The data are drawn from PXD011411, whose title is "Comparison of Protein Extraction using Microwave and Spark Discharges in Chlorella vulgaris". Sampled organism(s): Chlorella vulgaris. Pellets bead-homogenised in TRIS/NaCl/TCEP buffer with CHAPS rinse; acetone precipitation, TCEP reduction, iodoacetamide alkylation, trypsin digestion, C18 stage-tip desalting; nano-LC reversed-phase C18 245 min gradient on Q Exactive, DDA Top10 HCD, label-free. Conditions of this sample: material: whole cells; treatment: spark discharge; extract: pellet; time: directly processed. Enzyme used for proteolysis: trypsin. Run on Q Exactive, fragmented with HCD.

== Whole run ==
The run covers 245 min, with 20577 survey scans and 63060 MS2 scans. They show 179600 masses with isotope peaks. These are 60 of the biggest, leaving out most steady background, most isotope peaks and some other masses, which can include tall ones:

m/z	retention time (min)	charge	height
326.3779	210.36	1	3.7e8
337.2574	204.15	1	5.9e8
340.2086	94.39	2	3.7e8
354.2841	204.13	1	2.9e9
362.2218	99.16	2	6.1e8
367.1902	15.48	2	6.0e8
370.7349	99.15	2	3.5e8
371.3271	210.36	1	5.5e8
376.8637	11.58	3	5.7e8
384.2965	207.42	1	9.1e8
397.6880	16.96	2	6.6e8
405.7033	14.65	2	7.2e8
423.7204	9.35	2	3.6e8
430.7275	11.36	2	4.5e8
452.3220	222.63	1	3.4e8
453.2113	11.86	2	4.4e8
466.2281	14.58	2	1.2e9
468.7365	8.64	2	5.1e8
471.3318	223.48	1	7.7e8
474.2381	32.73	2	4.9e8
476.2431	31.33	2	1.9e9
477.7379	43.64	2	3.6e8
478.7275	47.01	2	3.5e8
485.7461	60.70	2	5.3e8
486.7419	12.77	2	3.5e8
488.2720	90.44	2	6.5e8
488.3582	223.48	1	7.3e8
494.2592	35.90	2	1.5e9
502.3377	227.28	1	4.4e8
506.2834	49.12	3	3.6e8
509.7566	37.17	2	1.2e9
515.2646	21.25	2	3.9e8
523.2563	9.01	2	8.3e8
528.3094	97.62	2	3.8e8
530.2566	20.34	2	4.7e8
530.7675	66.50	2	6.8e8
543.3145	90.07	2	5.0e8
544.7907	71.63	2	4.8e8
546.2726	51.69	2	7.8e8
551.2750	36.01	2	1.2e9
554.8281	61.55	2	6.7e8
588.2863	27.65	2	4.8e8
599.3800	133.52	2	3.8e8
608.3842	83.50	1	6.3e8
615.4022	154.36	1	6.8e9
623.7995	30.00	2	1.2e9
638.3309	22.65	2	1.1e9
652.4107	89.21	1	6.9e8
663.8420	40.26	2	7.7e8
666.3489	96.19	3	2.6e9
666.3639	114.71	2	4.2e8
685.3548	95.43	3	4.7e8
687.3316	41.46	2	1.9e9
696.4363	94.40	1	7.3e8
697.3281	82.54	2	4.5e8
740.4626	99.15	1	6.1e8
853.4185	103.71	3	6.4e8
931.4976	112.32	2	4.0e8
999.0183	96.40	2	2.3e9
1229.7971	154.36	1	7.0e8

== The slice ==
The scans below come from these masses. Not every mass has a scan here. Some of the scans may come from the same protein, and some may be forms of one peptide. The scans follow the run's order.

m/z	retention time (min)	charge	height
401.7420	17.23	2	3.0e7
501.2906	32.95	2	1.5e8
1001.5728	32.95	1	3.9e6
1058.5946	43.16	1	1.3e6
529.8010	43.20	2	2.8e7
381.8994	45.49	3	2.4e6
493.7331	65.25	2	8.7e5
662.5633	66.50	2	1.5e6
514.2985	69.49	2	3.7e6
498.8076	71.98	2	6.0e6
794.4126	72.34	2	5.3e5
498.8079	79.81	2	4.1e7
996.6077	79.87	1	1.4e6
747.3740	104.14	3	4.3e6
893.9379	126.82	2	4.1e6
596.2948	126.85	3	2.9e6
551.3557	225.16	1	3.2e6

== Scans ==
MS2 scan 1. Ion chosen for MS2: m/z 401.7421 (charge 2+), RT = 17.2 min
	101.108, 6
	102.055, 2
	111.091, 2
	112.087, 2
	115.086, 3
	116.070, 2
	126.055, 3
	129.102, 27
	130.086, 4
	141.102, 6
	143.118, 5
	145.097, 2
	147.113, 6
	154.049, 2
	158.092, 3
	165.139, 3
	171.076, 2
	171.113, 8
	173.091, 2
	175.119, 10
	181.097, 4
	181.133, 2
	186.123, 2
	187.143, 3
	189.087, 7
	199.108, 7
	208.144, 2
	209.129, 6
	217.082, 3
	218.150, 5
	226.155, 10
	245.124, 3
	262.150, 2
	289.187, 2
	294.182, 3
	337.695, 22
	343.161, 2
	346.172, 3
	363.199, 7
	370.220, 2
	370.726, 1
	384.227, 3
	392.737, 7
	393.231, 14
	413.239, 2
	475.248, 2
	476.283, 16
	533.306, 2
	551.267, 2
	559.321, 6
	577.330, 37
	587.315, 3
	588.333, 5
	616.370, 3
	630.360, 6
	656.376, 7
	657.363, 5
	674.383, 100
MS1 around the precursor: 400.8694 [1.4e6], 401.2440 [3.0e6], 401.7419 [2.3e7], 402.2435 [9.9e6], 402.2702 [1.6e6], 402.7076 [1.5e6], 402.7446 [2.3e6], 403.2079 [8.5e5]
Peak annotations: 175.12 (y1), 262.15 (y2), 363.20 (y3), 476.28 (y4), 577.33 (y5), 674.38 (y6), 337.70 (y6^2+), 226.16 (b2), 158.09 (y1-NH3), 245.12 (y2-NH3), 346.17 (y3-NH3), 559.32 (y5-H2O), 656.38 (y6-H2O), 208.14 (b2-H2O), 209.13 (b2-NH3), 101.11 (a1), 392.74 (parent-H2O^2+), 393.23 (parent-NH3^2+), 171.08 (int(TS-H2O)), 171.11 (int(PT-CO)), 181.10 (int(PT-H2O)), 189.09 (int(TS)), 199.11 (int(PT)), 413.24 (int(PTLT)), 112.09 (Imm-R-NH3)
Ranked matches:
- KPTLTSR, probability 0.99
From: Histone H2B (D9Q98_007394, A0A9D4TLG0)

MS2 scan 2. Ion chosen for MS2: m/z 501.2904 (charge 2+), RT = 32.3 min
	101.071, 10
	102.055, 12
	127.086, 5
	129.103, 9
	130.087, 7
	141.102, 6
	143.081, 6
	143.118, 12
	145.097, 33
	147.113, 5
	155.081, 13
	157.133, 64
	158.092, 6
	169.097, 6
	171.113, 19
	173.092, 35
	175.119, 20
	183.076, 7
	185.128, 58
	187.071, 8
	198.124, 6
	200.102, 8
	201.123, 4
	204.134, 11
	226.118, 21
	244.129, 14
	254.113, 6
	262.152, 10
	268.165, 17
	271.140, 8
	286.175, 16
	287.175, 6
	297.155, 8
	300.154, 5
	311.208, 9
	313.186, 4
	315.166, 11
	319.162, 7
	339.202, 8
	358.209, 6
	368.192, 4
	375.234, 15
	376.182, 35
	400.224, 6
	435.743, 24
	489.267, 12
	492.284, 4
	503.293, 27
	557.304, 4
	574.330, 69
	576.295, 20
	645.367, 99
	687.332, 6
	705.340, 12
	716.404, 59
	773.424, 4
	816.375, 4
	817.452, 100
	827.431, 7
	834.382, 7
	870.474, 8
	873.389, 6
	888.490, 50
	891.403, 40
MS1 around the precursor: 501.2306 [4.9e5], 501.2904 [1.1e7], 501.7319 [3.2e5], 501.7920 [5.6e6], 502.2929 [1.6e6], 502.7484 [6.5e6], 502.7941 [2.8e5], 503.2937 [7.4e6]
Peak annotations: 175.12 (y1), 262.15 (y2), 375.23 (y3), 503.29 (y4), 574.33 (y5), 645.37 (y6), 716.40 (y7), 817.45 (y8), 888.49 (y9), 185.13 (b2), 286.18 (b3), 158.09 (y1-NH3), 358.21 (y3-NH3), 557.30 (y5-NH3), 400.22 (y8-H2O^2+), 870.47 (y9-H2O), 435.74 (y9-H2O^2+), 268.17 (b3-H2O), 339.20 (b4-H2O), 157.13 (a2), 492.28 (parent-H2O^2+), 143.08 (int(AA)), 145.10 (int(AT-CO)), 155.08 (int(AT-H2O)), 173.09 (int(AT)), 200.10 (int(AQ)), 201.12 (int(LS)), 226.12 (int(ATA-H2O)), 244.13 (int(ATA)), 271.14 (int(AAQ)), 313.19 (int(AQL)), 315.17 (int(ATAA)), 101.07 (Imm-Q)
Ranked matches:
- IATAAAQLSR, probability 0.99
From: Histone H2B (D9Q98_007394, A0A9D4TLG0)

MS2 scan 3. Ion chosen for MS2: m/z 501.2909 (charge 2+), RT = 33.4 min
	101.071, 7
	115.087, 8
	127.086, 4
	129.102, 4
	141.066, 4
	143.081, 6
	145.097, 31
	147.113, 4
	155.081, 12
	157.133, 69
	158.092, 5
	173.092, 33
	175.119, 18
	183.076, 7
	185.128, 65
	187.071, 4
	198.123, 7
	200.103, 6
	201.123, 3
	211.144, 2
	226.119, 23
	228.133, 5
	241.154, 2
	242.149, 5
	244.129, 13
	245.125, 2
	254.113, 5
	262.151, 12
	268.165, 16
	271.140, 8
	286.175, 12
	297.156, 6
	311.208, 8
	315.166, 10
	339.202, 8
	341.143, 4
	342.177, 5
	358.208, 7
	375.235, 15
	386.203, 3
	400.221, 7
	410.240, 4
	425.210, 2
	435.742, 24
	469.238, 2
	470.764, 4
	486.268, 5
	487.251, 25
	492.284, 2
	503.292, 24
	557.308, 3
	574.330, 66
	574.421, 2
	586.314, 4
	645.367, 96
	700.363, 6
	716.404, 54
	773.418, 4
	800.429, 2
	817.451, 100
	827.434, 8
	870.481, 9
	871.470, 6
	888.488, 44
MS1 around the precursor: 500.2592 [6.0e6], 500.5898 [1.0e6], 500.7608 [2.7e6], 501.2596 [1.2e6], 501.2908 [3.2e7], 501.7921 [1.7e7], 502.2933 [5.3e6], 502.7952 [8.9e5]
Same precursor as scan 2. Shared peaks include scan 2's y2, y3, y4, y5, y6, y7, y8 and y9.
Peak annotations: 175.12 (y1), 262.15 (y2), 375.24 (y3), 503.29 (y4), 574.33 (y5), 645.37 (y6), 716.40 (y7), 817.45 (y8), 888.49 (y9), 185.13 (b2), 286.18 (b3), 158.09 (y1-NH3), 245.13 (y2-NH3), 358.21 (y3-NH3), 486.27 (y4-NH3), 557.31 (y5-NH3), 800.43 (y8-NH3), 400.22 (y8-H2O^2+), 870.48 (y9-H2O), 871.47 (y9-NH3), 435.74 (y9-H2O^2+), 268.17 (b3-H2O), 339.20 (b4-H2O), 410.24 (b5-H2O), 157.13 (a2), 492.28 (parent-H2O^2+), 115.09 (int(AA-CO)), 143.08 (int(AA)), 145.10 (int(AT-CO)), 155.08 (int(AT-H2O)), 173.09 (int(AT)), 200.10 (int(AQ)), 201.12 (int(LS)), 226.12 (int(ATA-H2O)), 242.15 (int(QL)), 244.13 (int(ATA)), 271.14 (int(AAQ)), 315.17 (int(ATAA)), 342.18 (int(AAAQ)), 101.07 (Imm-Q)
Ranked matches:
- IATAAAQLSR, probability 0.99
From: Histone H2B (D9Q98_007394, A0A9D4TLG0)

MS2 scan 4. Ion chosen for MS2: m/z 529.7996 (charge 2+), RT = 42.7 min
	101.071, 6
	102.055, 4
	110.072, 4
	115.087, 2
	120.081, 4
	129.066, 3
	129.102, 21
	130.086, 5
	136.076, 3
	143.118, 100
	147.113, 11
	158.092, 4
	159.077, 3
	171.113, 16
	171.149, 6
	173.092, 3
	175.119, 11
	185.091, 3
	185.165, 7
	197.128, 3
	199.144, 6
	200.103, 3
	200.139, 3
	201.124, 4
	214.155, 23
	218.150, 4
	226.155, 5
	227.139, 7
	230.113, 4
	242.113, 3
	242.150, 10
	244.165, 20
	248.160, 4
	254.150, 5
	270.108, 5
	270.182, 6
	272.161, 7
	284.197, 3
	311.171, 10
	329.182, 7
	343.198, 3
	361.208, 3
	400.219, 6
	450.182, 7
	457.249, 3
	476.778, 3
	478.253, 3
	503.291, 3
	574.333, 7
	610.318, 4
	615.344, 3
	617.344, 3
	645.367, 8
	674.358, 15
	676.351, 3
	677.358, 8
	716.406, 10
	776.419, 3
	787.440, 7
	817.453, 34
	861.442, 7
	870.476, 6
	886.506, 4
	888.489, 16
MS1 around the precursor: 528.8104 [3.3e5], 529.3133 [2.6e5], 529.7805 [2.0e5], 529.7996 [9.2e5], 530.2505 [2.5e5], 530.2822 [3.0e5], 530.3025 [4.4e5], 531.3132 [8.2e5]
Compared with scan 3, this peptide measures about 57.02 Da heavier. The peaks in common include that scan's y1, y4, y5, y6, y7, y8 and y9. Shifted by that mass: scan 3's b2 to 242.15, b3 to 343.20.
Peak annotations: 175.12 (y1), 503.29 (y4), 574.33 (y5), 645.37 (y6), 716.41 (y7), 817.45 (y8), 888.49 (y9), 171.11 (b1), 242.15 (b2), 343.20 (b3), 158.09 (y1-NH3), 870.48 (y9-H2O), 143.12 (a1), 214.16 (a2), 173.09 (int(AT)), 200.10 (int(AQ)), 201.12 (int(LS)), 311.17 (int(QLS-H2O)), 329.18 (int(QLS)), 400.22 (int(AQLS)), 101.07 (Imm-Q)
Ranked matches:
- [Carbamidomethyl]-IATAAAQLSR, probability 0.85
From: Histone H2B (D9Q98_007394, A0A9D4TLG0)

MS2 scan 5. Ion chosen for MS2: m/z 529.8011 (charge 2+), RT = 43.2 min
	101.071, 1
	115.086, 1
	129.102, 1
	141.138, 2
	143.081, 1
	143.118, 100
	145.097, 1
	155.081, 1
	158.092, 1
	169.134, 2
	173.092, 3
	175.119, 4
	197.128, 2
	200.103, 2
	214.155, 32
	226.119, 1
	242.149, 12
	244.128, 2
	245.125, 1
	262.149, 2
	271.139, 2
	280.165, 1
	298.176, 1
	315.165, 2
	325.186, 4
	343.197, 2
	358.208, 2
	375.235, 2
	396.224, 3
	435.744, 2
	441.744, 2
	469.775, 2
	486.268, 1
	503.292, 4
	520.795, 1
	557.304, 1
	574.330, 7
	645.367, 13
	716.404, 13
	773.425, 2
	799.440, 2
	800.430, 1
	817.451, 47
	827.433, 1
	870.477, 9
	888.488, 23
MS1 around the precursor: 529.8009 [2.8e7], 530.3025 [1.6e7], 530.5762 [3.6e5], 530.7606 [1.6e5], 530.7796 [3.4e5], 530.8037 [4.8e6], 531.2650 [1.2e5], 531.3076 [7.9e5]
The same precursor as scan 4. The peaks in common include scan 4's b3, y1, y4, y5, y6, y7, y8 and y9.
Peak annotations: 175.12 (y1), 262.15 (y2), 375.24 (y3), 503.29 (y4), 574.33 (y5), 645.37 (y6), 716.40 (y7), 817.45 (y8), 888.49 (y9), 242.15 (b2), 343.20 (b3), 158.09 (y1-NH3), 245.13 (y2-NH3), 358.21 (y3-NH3), 486.27 (y4-NH3), 557.30 (y5-NH3), 799.44 (y8-H2O), 800.43 (y8-NH3), 870.48 (y9-H2O), 435.74 (y9-H2O^2+), 325.19 (b3-H2O), 396.22 (b4-H2O), 143.12 (a1), 214.16 (a2), 520.80 (parent-H2O^2+), 115.09 (int(AA-CO)), 143.08 (int(AA)), 145.10 (int(AT-CO)), 155.08 (int(AT-H2O)), 173.09 (int(AT)), 200.10 (int(AQ)), 226.12 (int(ATA-H2O)), 244.13 (int(ATA)), 271.14 (int(AAQ)), 315.17 (int(ATAA)), 101.07 (Imm-Q)
Ranked matches:
- [Carbamidomethyl]-IATAAAQLSR, probability 0.80
From: Histone H2B (D9Q98_007394, A0A9D4TLG0), if the peptide is right

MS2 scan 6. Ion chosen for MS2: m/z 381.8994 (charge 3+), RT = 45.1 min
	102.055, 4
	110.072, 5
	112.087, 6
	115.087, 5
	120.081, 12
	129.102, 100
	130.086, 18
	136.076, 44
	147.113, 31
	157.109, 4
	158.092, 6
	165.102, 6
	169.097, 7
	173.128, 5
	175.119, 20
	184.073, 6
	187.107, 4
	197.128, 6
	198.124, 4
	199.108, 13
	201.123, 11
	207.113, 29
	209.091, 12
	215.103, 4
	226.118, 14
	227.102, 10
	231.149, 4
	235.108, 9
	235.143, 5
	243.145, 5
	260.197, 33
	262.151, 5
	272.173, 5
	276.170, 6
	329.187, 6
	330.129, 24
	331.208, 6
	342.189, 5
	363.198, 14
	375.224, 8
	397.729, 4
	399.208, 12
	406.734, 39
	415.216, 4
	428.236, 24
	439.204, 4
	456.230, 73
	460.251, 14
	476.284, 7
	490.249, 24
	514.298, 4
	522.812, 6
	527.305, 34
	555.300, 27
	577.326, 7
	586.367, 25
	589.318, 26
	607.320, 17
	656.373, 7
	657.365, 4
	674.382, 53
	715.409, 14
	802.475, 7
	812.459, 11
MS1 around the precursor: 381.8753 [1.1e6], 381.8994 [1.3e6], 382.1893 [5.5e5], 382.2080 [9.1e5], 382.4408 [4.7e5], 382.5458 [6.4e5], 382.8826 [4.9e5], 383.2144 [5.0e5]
Relative to scan 1, the neutral mass is about 341.21 Da heavier. The peaks in common include that scan's y1, y2, y3, y4, y5 and y6.
Peak annotations: 175.12 (y1), 262.15 (y2), 363.20 (y3), 476.28 (y4), 577.33 (y5), 674.38 (y6), 802.48 (y7), 522.81 (y9^2+), 157.11 (y1-H2O), 158.09 (y1-NH3), 656.37 (y6-H2O), 514.30 (y9-NH3^2+), 112.09 (Imm-R-NH3)
Ranked matches:
- VNKKPTLTSR, probability 0.99
From: Histone H2B (D9Q98_007394, A0A9D4TLG0)

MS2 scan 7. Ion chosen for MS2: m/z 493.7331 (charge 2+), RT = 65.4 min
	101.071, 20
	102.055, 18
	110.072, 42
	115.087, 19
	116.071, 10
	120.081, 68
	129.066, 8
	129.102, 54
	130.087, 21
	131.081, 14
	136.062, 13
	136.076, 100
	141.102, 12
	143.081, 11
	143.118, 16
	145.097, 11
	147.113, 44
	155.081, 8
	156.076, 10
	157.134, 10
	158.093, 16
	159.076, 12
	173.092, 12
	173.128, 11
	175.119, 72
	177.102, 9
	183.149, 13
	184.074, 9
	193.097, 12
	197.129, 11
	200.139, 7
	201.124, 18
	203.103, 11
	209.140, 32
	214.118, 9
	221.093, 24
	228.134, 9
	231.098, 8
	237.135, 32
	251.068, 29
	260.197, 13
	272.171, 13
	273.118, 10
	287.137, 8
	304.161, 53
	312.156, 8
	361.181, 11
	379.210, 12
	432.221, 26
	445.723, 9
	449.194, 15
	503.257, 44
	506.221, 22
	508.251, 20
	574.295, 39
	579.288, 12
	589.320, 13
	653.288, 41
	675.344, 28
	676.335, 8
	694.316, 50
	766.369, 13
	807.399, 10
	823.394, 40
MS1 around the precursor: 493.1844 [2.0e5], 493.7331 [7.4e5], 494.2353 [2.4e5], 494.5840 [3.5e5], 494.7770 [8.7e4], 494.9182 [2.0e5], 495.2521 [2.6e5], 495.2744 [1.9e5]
Peak annotations: 175.12 (y1), 304.16 (y2), 506.22 (y4), 653.29 (y5), 766.37 (y6), 823.39 (y7), 221.09 (b2), 158.09 (y1-NH3), 287.14 (y2-NH3), 193.10 (a2), 102.06 (Imm-E), 120.08 (Imm-F), 136.08 (Imm-Y)
Ranked matches:
- YGLFSDER, probability 0.99
From: Uncharacterized protein (D9Q98_008917, A0A9D4TGV8)
Another precursor seems to contribute: HVAAEADLTAAAADR (3+), giving 237.14 (b2), 361.18 (y3), 379.21 (b4), 432.22 (y4), 503.26 (y5), 508.25 (b5), 574.30 (y6), 579.29 (b6), 675.34 (y7), 694.32 (b7), 807.40 (b8)

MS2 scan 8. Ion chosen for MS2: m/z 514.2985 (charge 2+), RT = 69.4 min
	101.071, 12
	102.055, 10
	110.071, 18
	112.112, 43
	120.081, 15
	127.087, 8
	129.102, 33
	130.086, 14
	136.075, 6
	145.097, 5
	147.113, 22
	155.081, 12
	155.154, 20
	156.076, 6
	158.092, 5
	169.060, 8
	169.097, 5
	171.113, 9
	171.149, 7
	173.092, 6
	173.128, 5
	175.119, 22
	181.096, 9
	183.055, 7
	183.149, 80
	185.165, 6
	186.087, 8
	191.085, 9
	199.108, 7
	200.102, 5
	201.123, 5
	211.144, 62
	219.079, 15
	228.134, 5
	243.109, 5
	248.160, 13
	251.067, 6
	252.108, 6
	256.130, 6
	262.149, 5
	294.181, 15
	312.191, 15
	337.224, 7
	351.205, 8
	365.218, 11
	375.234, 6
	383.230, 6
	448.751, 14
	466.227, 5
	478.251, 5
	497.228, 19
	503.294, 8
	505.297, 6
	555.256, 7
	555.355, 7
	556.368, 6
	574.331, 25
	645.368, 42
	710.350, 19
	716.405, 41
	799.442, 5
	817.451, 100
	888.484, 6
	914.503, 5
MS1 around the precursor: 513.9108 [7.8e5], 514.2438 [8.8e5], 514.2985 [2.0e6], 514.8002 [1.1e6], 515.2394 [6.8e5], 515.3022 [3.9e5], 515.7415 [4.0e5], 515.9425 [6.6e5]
Compared with scan 3, this peptide measures about 26.02 Da heavier. Shared peaks include that scan's y2, y3, y4, y5, y6, y7, y8 and y9. Shifted by that mass: that scan's b2 to 211.14, b3 to 312.19.
Peak annotations: 175.12 (y1), 262.15 (y2), 375.23 (y3), 503.29 (y4), 574.33 (y5), 645.37 (y6), 716.41 (y7), 817.45 (y8), 888.48 (y9), 211.14 (b2), 312.19 (b3), 383.23 (b4), 158.09 (y1-NH3), 799.44 (y8-H2O), 294.18 (b3-H2O), 365.22 (b4-H2O), 112.11 (a1), 183.15 (a2), 505.30 (parent-H2O^2+), 145.10 (int(AT-CO)), 155.08 (int(AT-H2O)), 173.09 (int(AT)), 173.13 (int(LS-CO)), 200.10 (int(AQ)), 201.12 (int(LS)), 101.07 (Imm-Q)
Ranked matches:
- [Delta:H(2)C(2)]-IATAAAQLSR, probability 0.75
From: Histone H2B (D9Q98_007394, A0A9D4TLG0), if the peptide is right

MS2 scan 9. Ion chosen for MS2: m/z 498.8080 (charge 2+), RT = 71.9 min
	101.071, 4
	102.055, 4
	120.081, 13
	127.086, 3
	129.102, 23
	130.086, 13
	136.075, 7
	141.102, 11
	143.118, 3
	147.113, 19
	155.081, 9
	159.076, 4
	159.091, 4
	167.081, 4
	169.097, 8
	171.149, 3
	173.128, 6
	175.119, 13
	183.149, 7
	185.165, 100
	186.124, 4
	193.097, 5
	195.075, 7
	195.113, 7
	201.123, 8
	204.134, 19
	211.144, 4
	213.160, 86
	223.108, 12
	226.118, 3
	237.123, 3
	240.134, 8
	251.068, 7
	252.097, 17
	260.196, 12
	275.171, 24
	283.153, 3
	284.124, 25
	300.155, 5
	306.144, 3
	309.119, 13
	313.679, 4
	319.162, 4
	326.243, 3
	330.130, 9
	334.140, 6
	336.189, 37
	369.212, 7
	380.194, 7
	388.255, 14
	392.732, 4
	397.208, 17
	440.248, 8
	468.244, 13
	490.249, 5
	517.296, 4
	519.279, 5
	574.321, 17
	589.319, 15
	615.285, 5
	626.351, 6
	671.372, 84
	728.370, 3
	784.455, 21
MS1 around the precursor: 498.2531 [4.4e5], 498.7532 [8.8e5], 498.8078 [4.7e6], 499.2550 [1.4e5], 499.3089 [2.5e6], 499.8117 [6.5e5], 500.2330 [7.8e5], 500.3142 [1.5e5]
Peak annotations: none made
Ranked matches: no reliable match

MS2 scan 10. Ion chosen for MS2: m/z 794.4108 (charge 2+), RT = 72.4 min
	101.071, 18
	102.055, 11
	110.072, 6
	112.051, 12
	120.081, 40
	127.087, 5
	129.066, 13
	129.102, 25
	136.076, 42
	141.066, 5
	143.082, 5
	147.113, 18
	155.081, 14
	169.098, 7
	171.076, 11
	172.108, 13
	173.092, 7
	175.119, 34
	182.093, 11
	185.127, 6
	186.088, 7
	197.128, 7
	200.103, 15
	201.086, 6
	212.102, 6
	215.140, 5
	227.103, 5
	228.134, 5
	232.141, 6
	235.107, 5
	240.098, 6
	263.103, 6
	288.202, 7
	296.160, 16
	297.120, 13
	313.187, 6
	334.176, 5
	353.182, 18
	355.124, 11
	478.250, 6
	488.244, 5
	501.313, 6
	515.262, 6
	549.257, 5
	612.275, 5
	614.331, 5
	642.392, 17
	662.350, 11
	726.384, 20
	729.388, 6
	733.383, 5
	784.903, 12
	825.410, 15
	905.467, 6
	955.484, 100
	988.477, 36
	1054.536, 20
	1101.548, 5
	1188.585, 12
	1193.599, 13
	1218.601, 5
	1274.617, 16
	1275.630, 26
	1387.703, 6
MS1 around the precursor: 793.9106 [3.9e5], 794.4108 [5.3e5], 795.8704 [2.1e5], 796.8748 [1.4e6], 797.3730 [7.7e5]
Peak annotations: 175.12 (y1), 288.20 (y2), 955.48 (y8), 478.25 (y8^2+), 1054.54 (y9), 1274.62 (y11), 1387.70 (y12), 200.10 (b2), 313.19 (b3), 729.39 (b7), 182.09 (b2-H2O), 296.16 (b3-NH3), 353.18 (b4-NH3), 515.26 (b5-H2O), 614.33 (b6-H2O), 101.07 (a1), 172.11 (a2), 784.90 (parent-H2O^2+), 185.13 (int(AL)), 197.13 (int(VP)), 227.10 (int(PE)), 334.18 (int(LGY)), 102.06 (Imm-E), 136.08 (Imm-Y), 1275.63 (y11 isotope)
Ranked matches:
- QALGYVPESQPELR as its M+1 isotope, probability 0.99
From: Uncharacterized protein (D9Q98_008917, A0A9D4TGV8)

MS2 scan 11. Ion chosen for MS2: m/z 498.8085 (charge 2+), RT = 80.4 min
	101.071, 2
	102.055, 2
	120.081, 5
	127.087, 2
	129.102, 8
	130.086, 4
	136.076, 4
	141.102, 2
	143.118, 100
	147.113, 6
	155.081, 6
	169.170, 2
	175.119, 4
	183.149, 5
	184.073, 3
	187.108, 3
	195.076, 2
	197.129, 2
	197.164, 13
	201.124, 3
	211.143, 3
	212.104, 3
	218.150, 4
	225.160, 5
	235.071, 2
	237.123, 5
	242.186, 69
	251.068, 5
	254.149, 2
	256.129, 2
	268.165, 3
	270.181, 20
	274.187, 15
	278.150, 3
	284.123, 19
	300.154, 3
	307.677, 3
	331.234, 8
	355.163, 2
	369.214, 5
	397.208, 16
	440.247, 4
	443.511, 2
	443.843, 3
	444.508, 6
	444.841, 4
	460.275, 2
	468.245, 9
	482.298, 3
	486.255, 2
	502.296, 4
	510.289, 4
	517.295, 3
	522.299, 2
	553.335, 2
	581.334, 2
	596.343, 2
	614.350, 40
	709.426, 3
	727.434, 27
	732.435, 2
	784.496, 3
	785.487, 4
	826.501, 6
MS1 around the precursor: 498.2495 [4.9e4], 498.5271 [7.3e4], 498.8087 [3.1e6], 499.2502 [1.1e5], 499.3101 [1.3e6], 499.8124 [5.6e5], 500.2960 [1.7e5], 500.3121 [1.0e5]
Peak annotations: 147.11 (y1), 218.15 (y2), 331.23 (y3), 460.28 (y4), 517.30 (y5), 614.35 (y6), 307.68 (y6^2+), 727.43 (y7), 826.50 (y8), 270.18 (b2), 129.10 (y1-H2O), 130.09 (y1-NH3), 201.12 (y2-NH3), 596.34 (y6-H2O), 709.43 (y7-H2O), 143.12 (a1), 242.19 (a2), 127.09 (int(PG-CO)), 155.08 (int(PG)), 183.15 (int(LP-CO)), 211.14 (int(LP)), 268.17 (int(LPG)), 284.12 (int(PGE)), 300.15 (int(GEL)), 397.21 (int(LPGE)), 468.25 (int(PGELA)), 102.06 (Imm-E)
Ranked matches:
- [Carbamidomethyl]-LVLPGELAK, probability 0.85
From: Histone H2B (D9Q98_007394, A0A9D4TLG0)

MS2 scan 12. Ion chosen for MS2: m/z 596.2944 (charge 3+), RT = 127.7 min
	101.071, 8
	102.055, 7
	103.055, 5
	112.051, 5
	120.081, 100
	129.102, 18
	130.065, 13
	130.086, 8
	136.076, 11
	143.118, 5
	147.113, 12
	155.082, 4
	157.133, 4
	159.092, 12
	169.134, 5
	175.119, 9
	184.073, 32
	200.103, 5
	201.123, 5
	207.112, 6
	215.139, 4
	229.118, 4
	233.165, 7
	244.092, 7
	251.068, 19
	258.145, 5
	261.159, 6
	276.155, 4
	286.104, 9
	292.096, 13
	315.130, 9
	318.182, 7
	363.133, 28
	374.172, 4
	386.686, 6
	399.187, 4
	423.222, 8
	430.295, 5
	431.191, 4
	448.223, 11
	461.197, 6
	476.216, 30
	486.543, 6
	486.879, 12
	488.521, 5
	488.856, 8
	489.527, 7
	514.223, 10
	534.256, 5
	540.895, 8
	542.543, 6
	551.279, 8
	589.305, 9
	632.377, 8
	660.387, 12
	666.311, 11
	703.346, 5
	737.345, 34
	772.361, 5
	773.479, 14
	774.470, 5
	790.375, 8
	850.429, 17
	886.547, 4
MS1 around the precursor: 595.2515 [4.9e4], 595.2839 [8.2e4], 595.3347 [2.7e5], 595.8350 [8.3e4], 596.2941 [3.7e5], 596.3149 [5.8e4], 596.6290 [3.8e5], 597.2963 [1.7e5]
Peak annotations: 147.11 (y1), 276.16 (y2), 423.22 (y3), 551.28 (y4), 666.31 (y5), 737.35 (y6), 850.43 (y7), 292.10 (b2), 363.13 (b3), 476.22 (b4), 589.31 (b5), 703.35 (b6), 790.38 (b7), 129.10 (y1-H2O), 130.09 (y1-NH3), 258.15 (y2-H2O), 534.26 (y4-NH3), 772.36 (b7-H2O), 448.22 (a4), 233.17 (int(FI-CO)), 244.09 (int(DQ)), 261.16 (int(FI)), 315.13 (int(ADQ)), 101.07 (Imm-Q), 102.06 (Imm-E), 120.08 (Imm-F)
Ranked matches:
- [Carbamidomethyl]-SM[Oxidation]AILNSFIADQFEK, probability 0.90
From: Histone H2B (D9Q98_007394, A0A9D4TLG0)

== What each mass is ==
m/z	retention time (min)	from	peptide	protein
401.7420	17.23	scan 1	KPTLTSR	Histone H2B (A0A9D4TLG0)
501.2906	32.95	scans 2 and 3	IATAAAQLSR	Histone H2B (A0A9D4TLG0)
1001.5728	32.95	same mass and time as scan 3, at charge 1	IATAAAQLSR	Histone H2B (A0A9D4TLG0)
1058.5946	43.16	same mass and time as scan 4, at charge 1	[Carbamidomethyl]-IATAAAQLSR	Histone H2B (A0A9D4TLG0)
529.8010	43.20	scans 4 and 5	[Carbamidomethyl]-IATAAAQLSR	Histone H2B (A0A9D4TLG0)
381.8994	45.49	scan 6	VNKKPTLTSR	Histone H2B (A0A9D4TLG0)
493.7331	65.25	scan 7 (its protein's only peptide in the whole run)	YGLFSDER	Uncharacterized protein (A0A9D4TGV8) (rests on one peptide)
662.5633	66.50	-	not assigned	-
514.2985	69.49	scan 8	[Delta:H(2)C(2)]-IATAAAQLSR (uncertain)	Histone H2B (A0A9D4TLG0), if the peptide is right
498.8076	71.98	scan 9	not assigned	-
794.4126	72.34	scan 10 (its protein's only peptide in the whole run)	QALGYVPESQPELR as its M+1 isotope	Uncharacterized protein (A0A9D4TGV8) (rests on one peptide)
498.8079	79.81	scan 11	[Carbamidomethyl]-LVLPGELAK	Histone H2B (A0A9D4TLG0)
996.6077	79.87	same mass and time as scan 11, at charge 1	[Carbamidomethyl]-LVLPGELAK	Histone H2B (A0A9D4TLG0)
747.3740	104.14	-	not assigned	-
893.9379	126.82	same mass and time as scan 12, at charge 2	[Carbamidomethyl]-SM[Oxidation]AILNSFIADQFEK	Histone H2B (A0A9D4TLG0)
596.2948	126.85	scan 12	[Carbamidomethyl]-SM[Oxidation]AILNSFIADQFEK	Histone H2B (A0A9D4TLG0)
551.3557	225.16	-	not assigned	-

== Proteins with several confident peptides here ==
- Scans 1, 2, 3, 4, 6, 11 and 12: 5 peptides of Histone H2B (D9Q98_007394, A0A9D4TLG0). These scans cover residues 57-91 and 99-107 of its 123 residues. Scans 5 and 8 may belong here too.
- Scans 7 and 10: 2 peptides of Uncharacterized protein (D9Q98_008917, A0A9D4TGV8). These scans cover residues 55-62 and 186-199 of its 421 residues.